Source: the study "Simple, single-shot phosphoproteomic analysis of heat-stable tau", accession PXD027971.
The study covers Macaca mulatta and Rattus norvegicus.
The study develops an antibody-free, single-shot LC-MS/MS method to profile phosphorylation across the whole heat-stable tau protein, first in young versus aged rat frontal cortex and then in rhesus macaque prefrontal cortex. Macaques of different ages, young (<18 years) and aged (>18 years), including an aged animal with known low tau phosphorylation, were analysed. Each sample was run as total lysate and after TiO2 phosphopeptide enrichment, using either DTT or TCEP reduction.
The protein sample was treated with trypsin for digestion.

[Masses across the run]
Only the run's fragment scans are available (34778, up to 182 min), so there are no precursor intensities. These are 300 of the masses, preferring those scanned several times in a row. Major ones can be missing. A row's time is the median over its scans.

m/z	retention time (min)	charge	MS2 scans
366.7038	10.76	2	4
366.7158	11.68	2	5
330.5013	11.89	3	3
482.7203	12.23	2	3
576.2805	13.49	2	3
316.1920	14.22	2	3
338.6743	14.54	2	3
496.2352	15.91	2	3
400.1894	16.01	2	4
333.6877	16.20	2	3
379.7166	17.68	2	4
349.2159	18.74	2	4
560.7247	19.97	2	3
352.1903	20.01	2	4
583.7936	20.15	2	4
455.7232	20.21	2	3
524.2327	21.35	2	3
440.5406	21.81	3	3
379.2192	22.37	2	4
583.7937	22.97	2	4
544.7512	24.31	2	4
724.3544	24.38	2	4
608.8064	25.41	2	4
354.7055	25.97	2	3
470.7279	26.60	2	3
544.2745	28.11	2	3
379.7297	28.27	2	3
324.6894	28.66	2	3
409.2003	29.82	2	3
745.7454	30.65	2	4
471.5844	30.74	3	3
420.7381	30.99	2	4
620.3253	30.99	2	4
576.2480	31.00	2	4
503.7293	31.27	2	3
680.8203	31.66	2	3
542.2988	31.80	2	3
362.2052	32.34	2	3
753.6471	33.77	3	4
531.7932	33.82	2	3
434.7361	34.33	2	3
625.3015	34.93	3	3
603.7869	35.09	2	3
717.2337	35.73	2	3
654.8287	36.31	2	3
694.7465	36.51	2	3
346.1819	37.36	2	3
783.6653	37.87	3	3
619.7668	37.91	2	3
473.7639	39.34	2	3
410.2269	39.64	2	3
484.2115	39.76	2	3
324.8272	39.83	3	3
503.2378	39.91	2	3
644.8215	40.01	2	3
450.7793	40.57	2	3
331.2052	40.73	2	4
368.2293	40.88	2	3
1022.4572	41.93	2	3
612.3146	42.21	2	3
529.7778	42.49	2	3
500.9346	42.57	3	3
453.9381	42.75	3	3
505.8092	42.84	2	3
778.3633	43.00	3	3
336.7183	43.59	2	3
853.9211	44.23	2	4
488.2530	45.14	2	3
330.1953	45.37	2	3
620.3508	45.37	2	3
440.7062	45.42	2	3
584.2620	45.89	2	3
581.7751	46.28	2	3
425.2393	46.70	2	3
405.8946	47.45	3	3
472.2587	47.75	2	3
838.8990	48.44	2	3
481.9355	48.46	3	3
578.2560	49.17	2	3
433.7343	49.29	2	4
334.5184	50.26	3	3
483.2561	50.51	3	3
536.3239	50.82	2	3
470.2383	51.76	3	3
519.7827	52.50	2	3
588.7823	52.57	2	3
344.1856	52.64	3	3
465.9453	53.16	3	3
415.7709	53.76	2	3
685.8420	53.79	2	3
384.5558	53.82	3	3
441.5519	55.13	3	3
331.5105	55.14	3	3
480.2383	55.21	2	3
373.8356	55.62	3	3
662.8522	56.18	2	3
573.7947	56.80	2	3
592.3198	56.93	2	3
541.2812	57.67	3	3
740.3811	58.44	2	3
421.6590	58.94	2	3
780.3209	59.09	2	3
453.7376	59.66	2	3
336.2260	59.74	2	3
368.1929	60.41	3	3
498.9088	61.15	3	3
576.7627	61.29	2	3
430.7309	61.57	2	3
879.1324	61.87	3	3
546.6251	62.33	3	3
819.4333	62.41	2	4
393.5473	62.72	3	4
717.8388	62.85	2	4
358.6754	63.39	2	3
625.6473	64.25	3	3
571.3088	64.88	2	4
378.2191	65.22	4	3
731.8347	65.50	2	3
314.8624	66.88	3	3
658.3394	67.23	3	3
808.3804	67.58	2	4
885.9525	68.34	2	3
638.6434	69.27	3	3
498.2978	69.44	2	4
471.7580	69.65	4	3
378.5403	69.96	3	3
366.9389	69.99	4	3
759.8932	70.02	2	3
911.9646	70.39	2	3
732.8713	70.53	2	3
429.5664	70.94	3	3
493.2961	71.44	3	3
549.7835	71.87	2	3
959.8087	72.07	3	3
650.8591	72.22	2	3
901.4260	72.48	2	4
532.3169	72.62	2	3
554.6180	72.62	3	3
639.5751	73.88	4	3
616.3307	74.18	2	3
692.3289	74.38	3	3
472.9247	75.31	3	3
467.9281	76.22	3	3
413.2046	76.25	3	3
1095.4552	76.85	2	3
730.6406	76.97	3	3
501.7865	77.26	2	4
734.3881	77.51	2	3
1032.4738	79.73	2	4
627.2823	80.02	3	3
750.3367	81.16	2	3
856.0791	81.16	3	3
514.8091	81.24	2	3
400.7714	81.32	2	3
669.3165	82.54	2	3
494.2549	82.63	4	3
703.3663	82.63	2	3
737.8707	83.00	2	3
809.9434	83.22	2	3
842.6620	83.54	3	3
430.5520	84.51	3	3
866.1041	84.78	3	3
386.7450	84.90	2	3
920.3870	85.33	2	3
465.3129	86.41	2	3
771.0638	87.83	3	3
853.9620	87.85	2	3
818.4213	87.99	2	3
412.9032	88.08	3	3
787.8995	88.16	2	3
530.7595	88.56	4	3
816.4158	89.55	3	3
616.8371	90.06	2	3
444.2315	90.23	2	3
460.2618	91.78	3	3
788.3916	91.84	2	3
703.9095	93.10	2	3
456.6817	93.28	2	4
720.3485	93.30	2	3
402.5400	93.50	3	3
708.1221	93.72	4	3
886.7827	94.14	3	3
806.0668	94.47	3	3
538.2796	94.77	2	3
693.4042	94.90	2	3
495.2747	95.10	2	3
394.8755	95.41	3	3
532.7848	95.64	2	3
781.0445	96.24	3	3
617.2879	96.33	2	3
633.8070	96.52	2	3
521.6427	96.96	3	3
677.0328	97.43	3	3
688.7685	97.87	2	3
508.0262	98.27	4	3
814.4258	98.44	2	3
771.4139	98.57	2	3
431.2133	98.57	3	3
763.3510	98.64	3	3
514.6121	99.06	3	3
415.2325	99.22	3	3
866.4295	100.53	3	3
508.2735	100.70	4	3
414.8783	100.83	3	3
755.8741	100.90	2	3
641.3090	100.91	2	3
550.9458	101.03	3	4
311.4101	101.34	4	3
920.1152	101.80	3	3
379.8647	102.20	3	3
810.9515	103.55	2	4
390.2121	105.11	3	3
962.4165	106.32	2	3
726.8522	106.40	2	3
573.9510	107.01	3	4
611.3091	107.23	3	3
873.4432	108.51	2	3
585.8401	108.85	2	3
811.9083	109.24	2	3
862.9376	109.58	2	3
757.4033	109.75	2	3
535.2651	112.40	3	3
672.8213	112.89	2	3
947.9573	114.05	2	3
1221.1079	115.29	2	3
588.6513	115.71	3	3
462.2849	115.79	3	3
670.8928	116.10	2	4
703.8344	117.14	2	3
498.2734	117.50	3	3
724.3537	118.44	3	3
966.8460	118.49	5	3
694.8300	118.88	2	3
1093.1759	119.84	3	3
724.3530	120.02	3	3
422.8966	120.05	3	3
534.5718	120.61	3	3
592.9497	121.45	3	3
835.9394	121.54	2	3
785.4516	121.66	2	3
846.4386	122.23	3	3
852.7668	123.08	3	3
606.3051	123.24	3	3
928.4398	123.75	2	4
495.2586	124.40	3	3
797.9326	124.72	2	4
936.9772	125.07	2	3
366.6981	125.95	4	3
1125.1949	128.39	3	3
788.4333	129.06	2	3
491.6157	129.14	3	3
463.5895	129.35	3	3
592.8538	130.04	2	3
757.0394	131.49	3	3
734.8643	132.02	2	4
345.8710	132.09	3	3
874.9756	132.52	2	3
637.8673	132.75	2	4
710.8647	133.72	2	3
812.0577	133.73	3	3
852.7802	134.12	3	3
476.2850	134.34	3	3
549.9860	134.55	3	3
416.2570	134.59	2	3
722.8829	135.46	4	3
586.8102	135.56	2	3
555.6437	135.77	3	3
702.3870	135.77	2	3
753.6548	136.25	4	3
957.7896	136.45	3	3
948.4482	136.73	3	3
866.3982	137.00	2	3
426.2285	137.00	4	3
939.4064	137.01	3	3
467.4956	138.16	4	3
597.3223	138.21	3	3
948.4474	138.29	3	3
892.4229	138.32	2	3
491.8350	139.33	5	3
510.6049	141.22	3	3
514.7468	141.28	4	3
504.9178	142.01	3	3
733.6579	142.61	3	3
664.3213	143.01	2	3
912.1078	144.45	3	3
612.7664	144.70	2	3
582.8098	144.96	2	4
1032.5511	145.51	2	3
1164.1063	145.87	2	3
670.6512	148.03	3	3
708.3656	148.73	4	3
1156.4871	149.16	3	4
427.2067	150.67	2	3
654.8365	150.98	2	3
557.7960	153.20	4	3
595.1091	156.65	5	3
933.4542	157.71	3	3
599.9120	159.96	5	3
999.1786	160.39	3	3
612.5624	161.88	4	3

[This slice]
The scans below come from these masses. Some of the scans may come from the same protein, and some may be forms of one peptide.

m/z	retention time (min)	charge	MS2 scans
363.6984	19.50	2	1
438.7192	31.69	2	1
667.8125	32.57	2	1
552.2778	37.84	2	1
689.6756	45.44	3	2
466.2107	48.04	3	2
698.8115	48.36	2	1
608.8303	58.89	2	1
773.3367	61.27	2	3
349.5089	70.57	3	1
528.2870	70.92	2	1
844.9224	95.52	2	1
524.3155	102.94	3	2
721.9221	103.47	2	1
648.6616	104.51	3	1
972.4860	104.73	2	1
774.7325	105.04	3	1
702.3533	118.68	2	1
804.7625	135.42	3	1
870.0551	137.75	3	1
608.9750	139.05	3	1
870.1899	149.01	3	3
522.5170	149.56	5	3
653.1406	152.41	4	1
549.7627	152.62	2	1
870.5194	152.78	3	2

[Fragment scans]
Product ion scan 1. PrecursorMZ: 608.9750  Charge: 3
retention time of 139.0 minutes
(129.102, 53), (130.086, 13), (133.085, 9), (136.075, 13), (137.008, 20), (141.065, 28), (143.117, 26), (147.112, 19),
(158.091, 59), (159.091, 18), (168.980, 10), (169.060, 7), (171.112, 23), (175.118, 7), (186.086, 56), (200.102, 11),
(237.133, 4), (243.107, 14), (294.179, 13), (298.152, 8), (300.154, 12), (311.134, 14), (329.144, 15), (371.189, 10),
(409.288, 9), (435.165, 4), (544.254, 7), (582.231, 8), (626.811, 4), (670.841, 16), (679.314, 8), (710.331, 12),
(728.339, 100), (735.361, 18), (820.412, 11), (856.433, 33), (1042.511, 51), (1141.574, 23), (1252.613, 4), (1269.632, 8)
Putative peptide: NAGIEAQVWKPSFCFK, 0.99
Protein: Synaptopodin (EGK_17028, G7MVM7)
Fragment annotation: y6 at 728.339, a2 at 158.091, b2 at 186.086, y1-H2O at 129.102, y8 at 1042.511, y7 at 856.433, internal GI-CO at 143.117, y9 at 1141.574, internal GI at 171.112, y1 at 147.112, y12++ at 735.361, imm W at 159.091, y11++ at 670.841, internal EAQ at 329.144, internal EAQ-H2O at 311.134, b3 at 243.107, y1-NH3 at 130.086, y2 at 294.179, y6-H2O at 710.331, internal GIE at 300.154, internal AQ at 200.102, y14++ at 820.412, internal AGIE at 371.189, y10 at 1269.632, internal PSFCF at 582.231, b2-NH3 at 169.060, y4 at 544.254, y10-NH3 at 1252.613, internal PSFC at 435.165, y10-NH3++ at 626.811

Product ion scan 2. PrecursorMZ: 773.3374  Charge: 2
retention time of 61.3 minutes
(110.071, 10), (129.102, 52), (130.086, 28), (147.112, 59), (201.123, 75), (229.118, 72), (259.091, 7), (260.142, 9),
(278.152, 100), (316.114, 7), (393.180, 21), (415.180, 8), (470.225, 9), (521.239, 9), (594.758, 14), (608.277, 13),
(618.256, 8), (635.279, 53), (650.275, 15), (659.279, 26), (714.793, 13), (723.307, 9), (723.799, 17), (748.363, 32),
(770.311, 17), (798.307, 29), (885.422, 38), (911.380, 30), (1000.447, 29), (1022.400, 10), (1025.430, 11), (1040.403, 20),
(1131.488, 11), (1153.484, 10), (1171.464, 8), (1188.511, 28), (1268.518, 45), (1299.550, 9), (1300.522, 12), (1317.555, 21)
Putative peptide: no peptide assigned

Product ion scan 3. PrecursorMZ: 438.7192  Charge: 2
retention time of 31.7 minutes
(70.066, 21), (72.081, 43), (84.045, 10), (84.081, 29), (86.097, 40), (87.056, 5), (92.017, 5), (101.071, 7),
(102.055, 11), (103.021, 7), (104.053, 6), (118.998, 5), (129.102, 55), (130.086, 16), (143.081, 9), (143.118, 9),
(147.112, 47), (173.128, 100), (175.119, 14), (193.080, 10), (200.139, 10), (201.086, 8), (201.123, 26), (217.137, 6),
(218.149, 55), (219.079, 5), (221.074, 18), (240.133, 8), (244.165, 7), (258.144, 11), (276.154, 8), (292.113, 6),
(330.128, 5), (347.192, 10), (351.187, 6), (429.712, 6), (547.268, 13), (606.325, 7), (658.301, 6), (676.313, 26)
Putative peptide: SLEAEEAK, 0.99
Protein: Drebrin (Dbn1, Q07266, Rattus norvegicus)
Fragment annotation: a2 at 173.128, y1-H2O at 129.102, y2 at 218.149, y1 at 147.112, imm L/I at 86.097, imm K-NH3 at 84.081, y6 at 676.313, b2 at 201.123, y1-NH3 at 130.086, y5 at 547.268, imm E at 102.055, y2-H2O at 200.139, y3 at 347.192, imm E-H2O at 84.045, internal EA at 201.086, y6-H2O at 658.301, parent-H2O++ at 429.712, internal EAE at 330.128

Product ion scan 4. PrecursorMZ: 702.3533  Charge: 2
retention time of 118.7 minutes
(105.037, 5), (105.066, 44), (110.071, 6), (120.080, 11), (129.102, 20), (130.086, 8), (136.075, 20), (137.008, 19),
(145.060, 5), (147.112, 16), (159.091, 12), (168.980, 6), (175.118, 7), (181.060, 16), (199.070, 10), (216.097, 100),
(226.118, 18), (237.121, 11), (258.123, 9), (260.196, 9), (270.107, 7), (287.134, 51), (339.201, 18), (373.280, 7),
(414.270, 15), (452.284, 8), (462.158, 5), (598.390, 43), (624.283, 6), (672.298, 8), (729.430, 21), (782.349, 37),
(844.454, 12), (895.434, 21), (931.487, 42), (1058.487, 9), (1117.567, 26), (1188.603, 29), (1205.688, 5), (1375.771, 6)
Putative peptide: SQAWSDMPQIIK, 0.99
Protein: CRACD like (CRACDL, A0A1D5Q703)
Fragment annotation: b2 at 216.097, b3 at 287.134, y5 at 598.390, y8 at 931.487, y10 at 1188.603, y9 at 1117.567, y6 at 729.430, y1-H2O at 129.102, internal PQ at 226.118, internal PQI at 339.201, y1 at 147.112, imm W at 159.091, y7 at 844.454, b2-NH3 at 199.070, y2 at 260.196, internal AW at 258.123, internal PQII at 452.284, y1-NH3 at 130.086, y3 at 373.280, b3-NH3 at 270.107

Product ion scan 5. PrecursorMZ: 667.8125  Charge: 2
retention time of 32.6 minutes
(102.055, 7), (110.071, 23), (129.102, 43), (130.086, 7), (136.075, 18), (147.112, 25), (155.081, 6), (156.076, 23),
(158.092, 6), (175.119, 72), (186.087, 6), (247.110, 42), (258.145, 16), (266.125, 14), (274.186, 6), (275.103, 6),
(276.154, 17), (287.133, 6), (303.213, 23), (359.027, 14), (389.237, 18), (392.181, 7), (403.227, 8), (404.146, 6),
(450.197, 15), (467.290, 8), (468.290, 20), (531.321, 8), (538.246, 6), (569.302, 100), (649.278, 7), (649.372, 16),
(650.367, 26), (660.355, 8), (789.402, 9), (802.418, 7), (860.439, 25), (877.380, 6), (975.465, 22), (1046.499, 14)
Putative peptide: SSNADAEEKLDR, 0.99
Protein: Polyglutamine-binding protein 1 (PQBP1, F6S5L8)
Fragment annotation: y1 at 175.119, y7 at 860.439, y8 at 975.465, y9 at 1046.499, y6 at 789.402, y3 at 403.227, y5 at 660.355, y4 at 531.321, imm E at 102.055, y1-NH3 at 158.092

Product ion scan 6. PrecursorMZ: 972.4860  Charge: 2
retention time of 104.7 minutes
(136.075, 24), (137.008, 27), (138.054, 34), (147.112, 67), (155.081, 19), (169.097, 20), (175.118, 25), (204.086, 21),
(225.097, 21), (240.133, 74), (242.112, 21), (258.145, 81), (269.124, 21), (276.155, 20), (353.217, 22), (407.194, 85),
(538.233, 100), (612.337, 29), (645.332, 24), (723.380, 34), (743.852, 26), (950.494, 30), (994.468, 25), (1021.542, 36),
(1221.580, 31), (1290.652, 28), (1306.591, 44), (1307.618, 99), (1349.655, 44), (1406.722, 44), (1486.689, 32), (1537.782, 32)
Putative peptide: GISLSHQNLAQSAVMMEK, 0.99
Protein: CRACD like (CRACDL, A0A1D5Q703)
Fragment annotation: y4 at 538.233, y3 at 407.194, b3 at 258.145, b3-H2O at 240.133, y1 at 147.112, b14 at 1406.722, y12 at 1349.655, b10 at 1021.542, b7 at 723.380, b15 at 1537.782, y13 at 1486.689, y11 at 1221.580, b9 at 950.494, b13-NH3 at 1290.652, y13++ at 743.852, y9 at 994.468, b13-H2O++ at 645.332, b4-H2O at 353.217, internal SH at 225.097, y2 at 276.155

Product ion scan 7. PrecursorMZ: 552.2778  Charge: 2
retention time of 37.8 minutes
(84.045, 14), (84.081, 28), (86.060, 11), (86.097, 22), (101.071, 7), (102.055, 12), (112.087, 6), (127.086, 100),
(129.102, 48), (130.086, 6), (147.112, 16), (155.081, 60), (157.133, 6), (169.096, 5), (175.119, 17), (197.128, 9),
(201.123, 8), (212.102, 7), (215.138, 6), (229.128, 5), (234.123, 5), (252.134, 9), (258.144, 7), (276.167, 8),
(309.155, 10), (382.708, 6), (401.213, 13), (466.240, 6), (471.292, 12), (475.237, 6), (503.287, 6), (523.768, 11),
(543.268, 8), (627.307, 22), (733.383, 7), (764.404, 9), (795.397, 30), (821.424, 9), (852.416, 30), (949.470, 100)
Putative peptide: GPPGPAPEPER, 0.99
Protein: CRACD like (CRACDL, A0A1D5Q703)
Fragment annotation: y9 at 949.470, a2 at 127.086, b2 at 155.081, y8 at 852.416, y7 at 795.397, y5 at 627.307, y1 at 175.119, imm E-H2O at 84.045, y3 at 401.213, imm E at 102.055, y10++ at 523.768, b4 at 309.155, b3 at 252.134, parent-H2O++ at 543.268, y9++ at 475.237, imm R-NH3 at 112.087, b3-H2O at 234.123, internal PA at 169.096

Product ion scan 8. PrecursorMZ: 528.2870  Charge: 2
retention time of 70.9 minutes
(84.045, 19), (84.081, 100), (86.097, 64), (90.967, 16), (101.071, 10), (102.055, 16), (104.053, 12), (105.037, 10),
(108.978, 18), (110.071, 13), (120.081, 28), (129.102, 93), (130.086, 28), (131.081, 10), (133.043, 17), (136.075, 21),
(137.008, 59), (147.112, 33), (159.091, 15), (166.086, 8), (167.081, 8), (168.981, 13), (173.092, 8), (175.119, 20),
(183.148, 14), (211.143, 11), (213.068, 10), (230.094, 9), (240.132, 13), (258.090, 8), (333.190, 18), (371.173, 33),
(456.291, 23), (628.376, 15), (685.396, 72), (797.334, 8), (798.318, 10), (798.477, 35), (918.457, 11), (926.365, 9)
Putative peptide: C[Carbamidomethyl]PLGTAPALR, 0.99
Protein: CRACD like (CRACDL, A0A1D5Q703)
Fragment annotation: y7 at 685.396, imm L/I at 86.097, y8 at 798.477, b3 at 371.173, y4 at 456.291, y1 at 175.119, a1 at 133.043, y6 at 628.376, internal APA at 240.132, a2 at 230.094, b2 at 258.090

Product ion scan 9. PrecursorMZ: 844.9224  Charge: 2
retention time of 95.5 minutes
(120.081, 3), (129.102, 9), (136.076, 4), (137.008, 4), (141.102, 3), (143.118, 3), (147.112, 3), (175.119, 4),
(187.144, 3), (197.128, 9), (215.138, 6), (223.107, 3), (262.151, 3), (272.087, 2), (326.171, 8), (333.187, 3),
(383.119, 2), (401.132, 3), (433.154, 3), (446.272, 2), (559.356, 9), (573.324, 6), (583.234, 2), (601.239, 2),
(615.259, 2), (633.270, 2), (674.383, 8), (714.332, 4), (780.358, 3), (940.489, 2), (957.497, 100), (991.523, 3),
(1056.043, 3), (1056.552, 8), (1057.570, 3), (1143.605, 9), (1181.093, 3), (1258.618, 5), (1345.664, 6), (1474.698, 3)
Putative peptide: LTESDSVPADDILASR, 0.99
Protein: Serine/threonine-protein kinase LMTK2 (LMTK2, H9Z6F5)
Fragment annotation: y9 at 957.497, y5 at 559.356, b2-H2O at 197.128, y11 at 1143.605, y6 at 674.383, b3-H2O at 326.171, b2 at 215.138, y13 at 1345.664, y12 at 1258.618, y1 at 175.119, b7-H2O at 714.332, a2 at 187.144, internal TESD at 433.154, y14 at 1474.698, y3 at 333.187, y2 at 262.151, b6-H2O at 615.259, y4 at 446.272, b6 at 633.270

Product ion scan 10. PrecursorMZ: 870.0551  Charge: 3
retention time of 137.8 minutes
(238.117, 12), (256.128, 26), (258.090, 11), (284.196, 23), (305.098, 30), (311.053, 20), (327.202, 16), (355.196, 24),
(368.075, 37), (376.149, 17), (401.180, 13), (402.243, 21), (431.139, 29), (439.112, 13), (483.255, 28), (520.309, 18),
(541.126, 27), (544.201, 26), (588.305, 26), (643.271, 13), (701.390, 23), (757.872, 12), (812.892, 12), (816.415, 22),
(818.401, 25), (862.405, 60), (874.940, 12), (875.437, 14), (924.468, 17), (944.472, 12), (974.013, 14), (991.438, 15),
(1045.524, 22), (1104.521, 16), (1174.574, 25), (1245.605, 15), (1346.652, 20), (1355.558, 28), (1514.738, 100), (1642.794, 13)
Putative peptide: SQ[Deamidated]EATETAPSC[Carbamidomethyl]VGDMADTPRDAGLK, 0.45 / SQEATETAPSC[Carbamidomethyl]VGDMADTPRDAGLK picked at isotope +1, 0.10
The 1 Da shift has two readings: isotope or deamidation.
Protein: Septin 9 (SEPTIN9, A0A1D5RAF7), if the peptide is right
Fragment annotation for the leading candidate: y11 at 1174.574, y13 at 1346.652

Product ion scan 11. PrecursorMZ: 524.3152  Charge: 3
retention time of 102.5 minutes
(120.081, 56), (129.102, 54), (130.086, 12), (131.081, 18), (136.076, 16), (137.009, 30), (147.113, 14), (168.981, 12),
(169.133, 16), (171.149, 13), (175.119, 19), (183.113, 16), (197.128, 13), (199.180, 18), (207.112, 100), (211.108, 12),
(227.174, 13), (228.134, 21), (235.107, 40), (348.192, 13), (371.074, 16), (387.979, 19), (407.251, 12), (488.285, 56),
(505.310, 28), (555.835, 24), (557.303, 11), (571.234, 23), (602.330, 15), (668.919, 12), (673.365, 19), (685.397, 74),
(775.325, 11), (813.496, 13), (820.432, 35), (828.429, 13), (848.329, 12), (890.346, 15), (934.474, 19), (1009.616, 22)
Putative peptide: SFLITPVKPAVDRK, 0.99
Protein: CRACD like (CRACDL, A0A1D5Q703)
Fragment annotation: a2 at 207.112, y6 at 685.397, imm F at 120.081, y1-H2O at 129.102, b2 at 235.107, y9++ at 505.310, y10++ at 555.835, y9 at 1009.616, internal LI-CO at 199.180, internal PV-CO at 169.133, y1 at 147.113, y7 at 813.496, internal PV at 197.128, internal LI at 227.174, b3 at 348.192, y12++ at 668.919, y7++ at 407.251, y1-NH3 at 130.086

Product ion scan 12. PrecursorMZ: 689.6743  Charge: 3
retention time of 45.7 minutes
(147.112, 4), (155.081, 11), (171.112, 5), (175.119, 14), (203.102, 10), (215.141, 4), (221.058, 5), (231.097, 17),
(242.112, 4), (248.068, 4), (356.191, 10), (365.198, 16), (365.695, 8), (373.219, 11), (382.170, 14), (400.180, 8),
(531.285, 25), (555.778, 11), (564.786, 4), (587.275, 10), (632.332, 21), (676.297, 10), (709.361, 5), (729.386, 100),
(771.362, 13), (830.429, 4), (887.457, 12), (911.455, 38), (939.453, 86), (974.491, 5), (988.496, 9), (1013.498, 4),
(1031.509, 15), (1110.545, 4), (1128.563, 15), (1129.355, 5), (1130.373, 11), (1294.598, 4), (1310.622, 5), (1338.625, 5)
Putative peptide: TEEARPSPAPGSGTPTGTPTR, 0.99
Protein: Septin-1 (TBC1D10B, F6SZC3)
Fragment annotation: y7 at 729.386, b9 at 939.453, a9 at 911.455, y5 at 531.285, y6 at 632.332, b2 at 231.097, y7++ at 365.198, y11 at 1031.509, y12 at 1128.563, y1 at 175.119, b7 at 771.362, y9 at 887.457, y3 at 373.219, internal PG at 155.081, y12-H2O++ at 555.778, b5 at 587.275, y3-NH3 at 356.191, a2 at 203.102, internal PGSGT at 400.180, b14 at 1338.625, y10 at 974.491, y12-H2O at 1110.545, y12++ at 564.786, internal PGS at 242.112, y11-H2O at 1013.498, y8 at 830.429

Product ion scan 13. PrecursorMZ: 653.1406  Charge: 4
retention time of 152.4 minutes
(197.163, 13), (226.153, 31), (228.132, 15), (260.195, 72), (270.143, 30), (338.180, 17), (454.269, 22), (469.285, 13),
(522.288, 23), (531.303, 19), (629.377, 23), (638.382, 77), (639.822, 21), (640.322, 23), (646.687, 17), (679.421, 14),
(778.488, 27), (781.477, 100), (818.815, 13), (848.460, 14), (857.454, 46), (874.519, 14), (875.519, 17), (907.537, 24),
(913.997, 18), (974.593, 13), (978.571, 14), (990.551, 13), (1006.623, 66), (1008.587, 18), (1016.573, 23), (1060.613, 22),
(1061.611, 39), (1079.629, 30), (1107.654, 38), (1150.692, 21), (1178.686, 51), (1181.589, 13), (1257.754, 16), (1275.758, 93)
Putative peptide: GVAGALRPLVQ[Deamidated]ATVPATPKPPVLDLK, 0.60 / GVAGALR[Deamidated]PLVQATVPATPKPPVLDLK, 0.10 / GVAGALRPLVQATVPATPKPPVLDLK picked at isotope +1, 0.10
Protein: Cytochrome b-c1 complex subunit Rieske, mitochondrial (LOC700087, G7NLE4), if the peptide is right
Fragment annotation for the leading candidate: y7 at 781.477, y12 at 1275.758, y12++ at 638.382, y2 at 260.195, y9 at 1006.623, b22++ at 1061.611, internal PK at 226.153, internal PAT at 270.143, internal PPVLD at 522.288, y12-H2O++ at 629.377, b5-H2O at 338.180, y12-H2O at 1257.754, b3 at 228.132

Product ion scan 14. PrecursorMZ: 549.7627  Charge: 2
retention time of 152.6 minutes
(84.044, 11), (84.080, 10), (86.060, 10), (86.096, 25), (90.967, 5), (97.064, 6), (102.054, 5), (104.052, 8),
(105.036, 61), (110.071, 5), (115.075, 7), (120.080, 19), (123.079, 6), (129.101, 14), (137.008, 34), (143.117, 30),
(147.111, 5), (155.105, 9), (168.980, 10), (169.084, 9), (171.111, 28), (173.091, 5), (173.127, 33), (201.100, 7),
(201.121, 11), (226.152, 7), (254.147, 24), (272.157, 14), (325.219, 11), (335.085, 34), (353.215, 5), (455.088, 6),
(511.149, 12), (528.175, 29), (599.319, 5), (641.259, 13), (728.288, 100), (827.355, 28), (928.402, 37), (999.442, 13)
Putative peptide: unknown

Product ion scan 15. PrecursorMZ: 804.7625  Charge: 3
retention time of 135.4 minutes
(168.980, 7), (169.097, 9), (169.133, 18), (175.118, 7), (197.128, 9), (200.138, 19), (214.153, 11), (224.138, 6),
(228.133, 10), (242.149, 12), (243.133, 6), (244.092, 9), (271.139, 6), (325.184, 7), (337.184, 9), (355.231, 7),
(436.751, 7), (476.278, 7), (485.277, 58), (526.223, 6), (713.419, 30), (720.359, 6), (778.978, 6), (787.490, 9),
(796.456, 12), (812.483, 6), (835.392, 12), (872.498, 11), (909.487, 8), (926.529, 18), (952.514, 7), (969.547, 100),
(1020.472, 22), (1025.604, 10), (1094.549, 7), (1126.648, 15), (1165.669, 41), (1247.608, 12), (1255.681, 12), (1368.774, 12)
Putative peptide: NLPPAATGPGADGQPVPPWITVTR, 0.90
Protein: CRACD like (CRACDL, A0A1D5Q703)
Fragment annotation: y8 at 969.547, y8++ at 485.277, y10 at 1165.669, a2 at 200.138, internal PV-CO at 169.133, b14 at 1247.608, y7 at 872.498, b2 at 228.133, internal GAD at 244.092, internal PA at 169.097, internal PPAA at 337.184, internal PV at 197.128, y1 at 175.118, y7++ at 436.751, y8-NH3 at 952.514, b3 at 325.184, y4 at 476.278, internal PGADGQ at 526.223

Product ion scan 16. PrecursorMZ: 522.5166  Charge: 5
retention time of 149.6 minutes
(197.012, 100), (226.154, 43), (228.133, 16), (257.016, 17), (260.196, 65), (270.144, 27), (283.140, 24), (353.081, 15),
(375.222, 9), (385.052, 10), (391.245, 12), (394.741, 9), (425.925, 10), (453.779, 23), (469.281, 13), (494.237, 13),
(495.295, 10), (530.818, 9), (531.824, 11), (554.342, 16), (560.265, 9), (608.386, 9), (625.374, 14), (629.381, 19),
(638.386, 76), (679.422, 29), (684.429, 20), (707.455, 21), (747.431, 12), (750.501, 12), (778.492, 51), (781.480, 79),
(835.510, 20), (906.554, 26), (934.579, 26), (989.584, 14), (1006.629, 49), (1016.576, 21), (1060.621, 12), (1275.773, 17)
Putative peptide: GVAGALRPLVQATVPATPKPPVLDLK, 0.99
Protein: Cytochrome b-c1 complex subunit Rieske, mitochondrial (LOC700087, G7NLE4)
Fragment annotation: y7 at 781.480, y12++ at 638.386, y2 at 260.196, y9 at 1006.629, internal PK at 226.154, internal PAT at 270.144, b10 at 934.579, y6 at 684.429, b9 at 835.510, y12-H2O++ at 629.381, y12 at 1275.773, b3 at 228.133, y10++ at 554.342, b7 at 625.374, b6 at 469.281, y7++ at 391.245, b11++ at 531.824, y12+++ at 425.925, internal PATPK at 495.295, y3 at 375.222

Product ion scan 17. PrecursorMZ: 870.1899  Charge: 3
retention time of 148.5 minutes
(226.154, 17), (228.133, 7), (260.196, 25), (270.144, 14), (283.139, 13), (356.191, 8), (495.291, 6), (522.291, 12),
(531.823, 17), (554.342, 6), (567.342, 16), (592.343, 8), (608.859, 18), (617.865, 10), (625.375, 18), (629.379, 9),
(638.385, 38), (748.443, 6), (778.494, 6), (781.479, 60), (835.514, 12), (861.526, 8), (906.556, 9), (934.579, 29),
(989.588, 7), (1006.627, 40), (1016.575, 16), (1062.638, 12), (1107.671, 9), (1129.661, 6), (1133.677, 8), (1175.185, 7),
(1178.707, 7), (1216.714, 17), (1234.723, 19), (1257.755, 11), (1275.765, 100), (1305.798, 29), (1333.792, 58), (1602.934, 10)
Same neutral mass as scan 16, at another charge. Recurring here: that scan's b10, b11++, y2, y7, y9, y10++, y12 and y12++.
Putative peptide: GVAGALRPLVQATVPATPKPPVLDLK, 0.99
Protein: Cytochrome b-c1 complex subunit Rieske, mitochondrial (LOC700087, G7NLE4)
Fragment annotation: y12 at 1275.765, y7 at 781.479, b14 at 1333.792, y9 at 1006.627, y12++ at 638.385, a14 at 1305.798, b10 at 934.579, y2 at 260.196, b13 at 1234.723, b7 at 625.375, b13-H2O++ at 608.859, b13-H2O at 1216.714, internal PK at 226.154, b11++ at 531.823, b12++ at 567.342, internal PAT at 270.144, b9 at 835.514, internal PPVLD at 522.291, b11 at 1062.638, y12-H2O at 1257.755, b17 at 1602.934, b13++ at 617.865, y10 at 1107.671, y12-H2O++ at 629.379, internal PATPKP at 592.343, b12 at 1133.677, b5 at 356.191, b3 at 228.133, b24++ at 1175.185, y11 at 1178.707, internal PATPK at 495.291, y10++ at 554.342

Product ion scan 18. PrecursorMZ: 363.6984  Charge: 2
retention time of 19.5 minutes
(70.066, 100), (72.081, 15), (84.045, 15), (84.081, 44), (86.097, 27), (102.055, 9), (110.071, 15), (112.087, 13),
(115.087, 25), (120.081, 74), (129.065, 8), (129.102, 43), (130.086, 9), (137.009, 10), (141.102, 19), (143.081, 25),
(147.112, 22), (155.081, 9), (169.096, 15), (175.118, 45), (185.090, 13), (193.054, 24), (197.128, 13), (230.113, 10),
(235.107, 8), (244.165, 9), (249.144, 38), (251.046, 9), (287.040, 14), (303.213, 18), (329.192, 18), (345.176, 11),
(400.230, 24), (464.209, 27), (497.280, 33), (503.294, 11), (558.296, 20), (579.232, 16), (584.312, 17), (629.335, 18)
Putative peptide: AASPAGPR, 0.98
Protein: CRACD like (CRACDL, A0A1D5Q703)
Fragment annotation: imm P at 70.066, y1 at 175.118, y5++ at 249.144, y5 at 497.280, b2 at 143.081, a2 at 115.087, y4 at 400.230, y3 at 329.192, y6 at 584.312, imm R-NH3 at 112.087, b3 at 230.113

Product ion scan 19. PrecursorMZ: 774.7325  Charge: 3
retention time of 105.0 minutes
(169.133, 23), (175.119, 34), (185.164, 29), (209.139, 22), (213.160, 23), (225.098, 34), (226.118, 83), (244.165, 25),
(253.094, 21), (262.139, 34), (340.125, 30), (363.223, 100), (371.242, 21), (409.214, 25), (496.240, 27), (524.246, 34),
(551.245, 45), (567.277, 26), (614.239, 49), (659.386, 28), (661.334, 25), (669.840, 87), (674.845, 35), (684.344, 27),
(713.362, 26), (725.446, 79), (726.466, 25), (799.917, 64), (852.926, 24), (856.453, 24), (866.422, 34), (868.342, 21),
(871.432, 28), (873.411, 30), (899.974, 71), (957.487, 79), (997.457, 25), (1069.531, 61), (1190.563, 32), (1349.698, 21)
Putative peptide: ALSHDSIFIPESGQDPTRPVR, 0.99
Protein: CRACD like (CRACDL, A0A1D5Q703)
Fragment annotation: y6++ at 363.223, y12++ at 669.840, y6 at 725.446, y17++ at 957.487, y16++ at 899.974, y14++ at 799.917, y19++ at 1069.531, internal PESGQD at 614.239, y1 at 175.119, internal SH at 225.098, b5 at 524.246, internal SHD at 340.125, b8 at 871.432, y18+++ at 684.344, y19+++ at 713.362, y12-NH3++ at 661.334, b4 at 409.214, a3 at 244.165, y15++ at 856.453, internal HD at 253.094, y3 at 371.242

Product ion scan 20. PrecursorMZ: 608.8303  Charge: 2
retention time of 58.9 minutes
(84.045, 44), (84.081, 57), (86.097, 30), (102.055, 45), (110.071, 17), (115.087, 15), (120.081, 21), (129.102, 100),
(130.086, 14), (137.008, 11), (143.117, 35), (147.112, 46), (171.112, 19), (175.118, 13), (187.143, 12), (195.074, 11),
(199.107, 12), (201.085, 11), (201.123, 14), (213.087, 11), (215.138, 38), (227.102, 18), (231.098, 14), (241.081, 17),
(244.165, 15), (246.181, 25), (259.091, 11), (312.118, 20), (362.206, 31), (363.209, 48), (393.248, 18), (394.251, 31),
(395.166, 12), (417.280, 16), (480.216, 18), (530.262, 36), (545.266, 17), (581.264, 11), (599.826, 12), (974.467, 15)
Putative peptide: AVETLNQLNSK, 0.50 / ISLAENQISNK, 0.10
More than one peptide fits the precursor and some of the fragments.
Protein: Serine/threonine-protein kinase LMTK2 (LMTK2, H9Z6F5), if the peptide is right
Fragment annotation for the leading candidate: y1-H2O at 129.102, imm K-NH3 at 84.081, y1 at 147.112, imm E at 102.055, imm E-H2O at 84.045, a2 at 143.117, imm L/I at 86.097, b2 at 171.112, y1-NH3 at 130.086, parent-H2O++ at 599.826

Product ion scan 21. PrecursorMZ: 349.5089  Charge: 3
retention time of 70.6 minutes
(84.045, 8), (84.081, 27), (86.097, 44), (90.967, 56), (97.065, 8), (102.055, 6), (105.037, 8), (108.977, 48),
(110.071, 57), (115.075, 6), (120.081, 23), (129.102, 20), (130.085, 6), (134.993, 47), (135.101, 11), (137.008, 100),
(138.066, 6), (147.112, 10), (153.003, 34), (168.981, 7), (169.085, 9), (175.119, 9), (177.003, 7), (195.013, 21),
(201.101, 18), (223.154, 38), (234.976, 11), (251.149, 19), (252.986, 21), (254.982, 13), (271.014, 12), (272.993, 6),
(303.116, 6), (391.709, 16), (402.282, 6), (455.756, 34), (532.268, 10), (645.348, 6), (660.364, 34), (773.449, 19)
Putative peptide: none found

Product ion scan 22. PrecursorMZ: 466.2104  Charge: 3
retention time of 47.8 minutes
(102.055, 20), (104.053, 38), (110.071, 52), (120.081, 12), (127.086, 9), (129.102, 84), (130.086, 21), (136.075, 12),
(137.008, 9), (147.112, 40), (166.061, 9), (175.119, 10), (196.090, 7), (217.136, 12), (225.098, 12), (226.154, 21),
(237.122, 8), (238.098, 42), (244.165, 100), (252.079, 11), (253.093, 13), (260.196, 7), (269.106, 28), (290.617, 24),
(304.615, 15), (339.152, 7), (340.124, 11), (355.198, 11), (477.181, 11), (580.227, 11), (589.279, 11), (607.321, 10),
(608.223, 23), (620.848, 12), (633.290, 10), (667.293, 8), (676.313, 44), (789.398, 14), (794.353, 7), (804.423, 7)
Putative peptide: MHDSHLSSEEPK, 0.99
Protein: Amino acid transporter (SLC1A2, F6QBZ7)
Fragment annotation: y2 at 244.165, y1-H2O at 129.102, imm H at 110.071, y6 at 676.313, y1 at 147.112, imm M at 104.053, b2 at 269.106, b5 at 608.223, y2-H2O at 226.154, y1-NH3 at 130.086, imm E at 102.055, b5++ at 304.615, y7 at 789.398, internal HD at 253.093, internal SH at 225.098, y5 at 589.279, y3-H2O at 355.198, a5 at 580.227, internal HDS at 340.124, internal HDSH at 477.181, y11++ at 633.290

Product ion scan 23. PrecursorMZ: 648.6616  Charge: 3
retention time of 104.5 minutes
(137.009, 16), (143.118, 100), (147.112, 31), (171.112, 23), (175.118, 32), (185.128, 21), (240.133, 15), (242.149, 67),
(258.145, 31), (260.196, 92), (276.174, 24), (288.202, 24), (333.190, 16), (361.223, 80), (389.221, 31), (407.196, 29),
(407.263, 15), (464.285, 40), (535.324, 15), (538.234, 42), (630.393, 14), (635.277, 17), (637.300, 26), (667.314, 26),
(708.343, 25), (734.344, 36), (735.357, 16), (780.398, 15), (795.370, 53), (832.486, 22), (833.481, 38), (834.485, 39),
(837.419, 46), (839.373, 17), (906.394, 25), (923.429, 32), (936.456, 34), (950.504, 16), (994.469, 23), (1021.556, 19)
The same neutral mass as scan 6, at another charge and at about the same time. Shared peaks include scan 6's b3, b9, y1, y3, y4 and y9.
Putative peptide: GISLSHQNLAQSAVMMEK, 0.99
Protein: CRACD like (CRACDL, A0A1D5Q703)
Fragment annotation: a2 at 143.118, y7 at 795.370, b8 at 837.419, y4 at 538.234, y8 at 923.429, b3 at 258.145, y1 at 147.112, y3 at 407.196, y5 at 637.300, y6 at 708.343, y8-NH3 at 906.394, b2 at 171.112, y9 at 994.469, internal LA at 185.128, b9 at 950.504, b3-H2O at 240.133

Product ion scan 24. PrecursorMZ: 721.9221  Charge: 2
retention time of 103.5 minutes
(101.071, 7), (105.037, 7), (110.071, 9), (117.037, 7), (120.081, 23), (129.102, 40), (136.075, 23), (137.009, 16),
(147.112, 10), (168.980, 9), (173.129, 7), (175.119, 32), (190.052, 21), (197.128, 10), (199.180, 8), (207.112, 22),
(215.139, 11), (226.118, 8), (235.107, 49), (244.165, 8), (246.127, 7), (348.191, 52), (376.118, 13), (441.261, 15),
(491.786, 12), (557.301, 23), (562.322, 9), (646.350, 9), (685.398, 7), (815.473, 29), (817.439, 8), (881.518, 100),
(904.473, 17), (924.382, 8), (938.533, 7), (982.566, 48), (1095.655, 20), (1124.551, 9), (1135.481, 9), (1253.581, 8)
Against scan 11, this peptide measures about 128.09 Da lighter. Recurring here: scan 11's b2 and b3. Moved by the same mass, divided by the ion's charge: that scan's y6 to 557.301 (y5 here), y7 to 685.398 (y6 here), y9 to 881.518 (y8 here), y9++ to 441.261 (y8++ here), y10++ to 491.786 (y9++ here).
Putative peptide: SFLITPVKPAVDR, 0.99
Protein: CRACD like (CRACDL, A0A1D5Q703)
Fragment annotation: y8 at 881.518, b3 at 348.191, b2 at 235.107, y9 at 982.566, y1 at 175.119, y5 at 557.301, imm F at 120.081, a2 at 207.112, y10 at 1095.655, y8++ at 441.261, y9++ at 491.786, internal IT at 215.139, internal PV at 197.128, b5 at 562.322, y6 at 685.398

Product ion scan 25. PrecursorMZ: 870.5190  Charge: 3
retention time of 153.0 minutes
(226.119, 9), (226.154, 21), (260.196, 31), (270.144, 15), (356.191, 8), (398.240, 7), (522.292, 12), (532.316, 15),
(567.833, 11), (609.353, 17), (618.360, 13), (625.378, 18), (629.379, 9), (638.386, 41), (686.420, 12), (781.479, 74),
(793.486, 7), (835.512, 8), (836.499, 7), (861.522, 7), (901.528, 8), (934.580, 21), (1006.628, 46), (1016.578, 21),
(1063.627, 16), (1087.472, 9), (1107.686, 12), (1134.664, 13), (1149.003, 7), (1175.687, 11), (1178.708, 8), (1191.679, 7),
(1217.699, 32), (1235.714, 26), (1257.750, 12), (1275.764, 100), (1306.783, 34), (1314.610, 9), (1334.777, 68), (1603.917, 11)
Against scan 17, the neutral mass is about 0.99 Da heavier. Shared peaks include scan 17's b10, y2, y7, y9, y10, y11, y12 and y12++. Shifted by that mass, divided by the ion's charge: that scan's b11 to 1063.627, b11++ to 532.316, b12 to 1134.664, b12++ to 567.833, b13 to 1235.714.
Putative peptide: GVAGALRPLVQ[Deamidated]ATVPATPKPPVLDLK, 0.99
Protein: Cytochrome b-c1 complex subunit Rieske, mitochondrial (LOC700087, G7NLE4)
Fragment annotation: y12 at 1275.764, y7 at 781.479, b14 at 1334.777, y9 at 1006.628, y12++ at 638.386, a14 at 1306.783, b13-H2O at 1217.699, y2 at 260.196, b13 at 1235.714, internal PK at 226.154, b10 at 934.580, b7 at 625.378, b13-H2O++ at 609.353, b11 at 1063.627, b11++ at 532.316, internal PAT at 270.144, b12 at 1134.664, b13++ at 618.360, y12-H2O at 1257.750, internal PPVLD at 522.292, y10 at 1107.686, b12++ at 567.833, b17 at 1603.917, b24++ at 1175.687, y12-H2O++ at 629.379, b9 at 835.512, b5 at 356.191, y11 at 1178.708, internal ATPK at 398.240

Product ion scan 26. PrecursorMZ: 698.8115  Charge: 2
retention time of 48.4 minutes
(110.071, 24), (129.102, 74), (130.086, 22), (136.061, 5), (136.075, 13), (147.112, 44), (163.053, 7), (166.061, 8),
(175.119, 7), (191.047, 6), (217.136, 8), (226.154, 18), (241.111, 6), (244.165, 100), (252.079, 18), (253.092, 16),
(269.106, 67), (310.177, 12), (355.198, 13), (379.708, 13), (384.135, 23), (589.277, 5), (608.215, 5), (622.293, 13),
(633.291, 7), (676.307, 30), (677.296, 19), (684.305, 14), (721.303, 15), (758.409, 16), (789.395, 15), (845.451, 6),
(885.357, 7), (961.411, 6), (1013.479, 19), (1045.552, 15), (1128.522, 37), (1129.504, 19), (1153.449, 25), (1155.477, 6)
Same neutral mass as scan 22, at another charge. The peaks in common include that scan's b2, b5, y1, y2, y5, y6, y7 and y11++.
Putative peptide: MHDSHLSSEEPK, 0.99
Protein: Amino acid transporter (SLC1A2, F6QBZ7)
Fragment annotation: y2 at 244.165, y1-H2O at 129.102, b2 at 269.106, y1 at 147.112, y10 at 1128.522, y6 at 676.307, b10 at 1153.449, imm H at 110.071, b3 at 384.135, y1-NH3 at 130.086, y9 at 1013.479, y2-H2O at 226.154, internal HD at 253.092, b6 at 721.303, y7 at 789.395, y3-H2O at 355.198, y11++ at 633.291, a2 at 241.111, b5 at 608.215, y5 at 589.277

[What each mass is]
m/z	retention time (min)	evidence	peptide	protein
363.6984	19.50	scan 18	AASPAGPR	CRACDL
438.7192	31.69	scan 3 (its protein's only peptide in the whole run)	SLEAEEAK	Dbn1 (rests on one peptide)
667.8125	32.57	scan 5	SSNADAEEKLDR	PQBP1
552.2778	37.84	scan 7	GPPGPAPEPER	CRACDL
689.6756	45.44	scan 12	TEEARPSPAPGSGTPTGTPTR	TBC1D10B
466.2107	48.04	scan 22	MHDSHLSSEEPK	SLC1A2
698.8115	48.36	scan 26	MHDSHLSSEEPK	SLC1A2
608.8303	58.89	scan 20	AVETLNQLNSK (uncertain)	LMTK2, if the peptide is right
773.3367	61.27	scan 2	unknown	-
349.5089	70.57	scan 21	unknown	-
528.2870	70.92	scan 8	C[Carbamidomethyl]PLGTAPALR	CRACDL
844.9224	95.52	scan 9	LTESDSVPADDILASR	LMTK2
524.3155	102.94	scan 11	SFLITPVKPAVDRK	CRACDL
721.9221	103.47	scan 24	SFLITPVKPAVDR	CRACDL
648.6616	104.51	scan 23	GISLSHQNLAQSAVMMEK	CRACDL
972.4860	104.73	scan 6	GISLSHQNLAQSAVMMEK	CRACDL
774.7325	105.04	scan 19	ALSHDSIFIPESGQDPTRPVR	CRACDL
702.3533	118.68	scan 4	SQAWSDMPQIIK	CRACDL
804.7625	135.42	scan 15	NLPPAATGPGADGQPVPPWITVTR	CRACDL
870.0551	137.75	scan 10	SQ[Deamidated]EATETAPSC[Carbamidomethyl]VGDMADTPRDAGLK (only a guess)	SEPTIN9, if the peptide is right
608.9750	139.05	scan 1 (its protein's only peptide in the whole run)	NAGIEAQVWKPSFCFK	Synaptopodin (G7MVM7) (rests on one peptide)
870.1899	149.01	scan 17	GVAGALRPLVQATVPATPKPPVLDLK	Cytochrome b-c1 complex subunit Rieske, mitochondrial (G7NLE4)
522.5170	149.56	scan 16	GVAGALRPLVQATVPATPKPPVLDLK	Cytochrome b-c1 complex subunit Rieske, mitochondrial (G7NLE4)
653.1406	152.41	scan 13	GVAGALRPLVQ[Deamidated]ATVPATPKPPVLDLK (uncertain)	Cytochrome b-c1 complex subunit Rieske, mitochondrial (G7NLE4), if the peptide is right
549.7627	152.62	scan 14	unknown	-
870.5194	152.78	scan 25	GVAGALRPLVQ[Deamidated]ATVPATPKPPVLDLK	Cytochrome b-c1 complex subunit Rieske, mitochondrial (G7NLE4)

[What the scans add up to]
- Scans 4, 6, 7, 8, 11, 15, 18, 19, 23 and 24: 9 peptides of CRACD like (CRACDL, A0A1D5Q703). These scans cover residues 118-138, 480-490, 743-750, 827-836, 907-930, 974-987, 1001-1018 and 1044-1055 of its 1055 residues.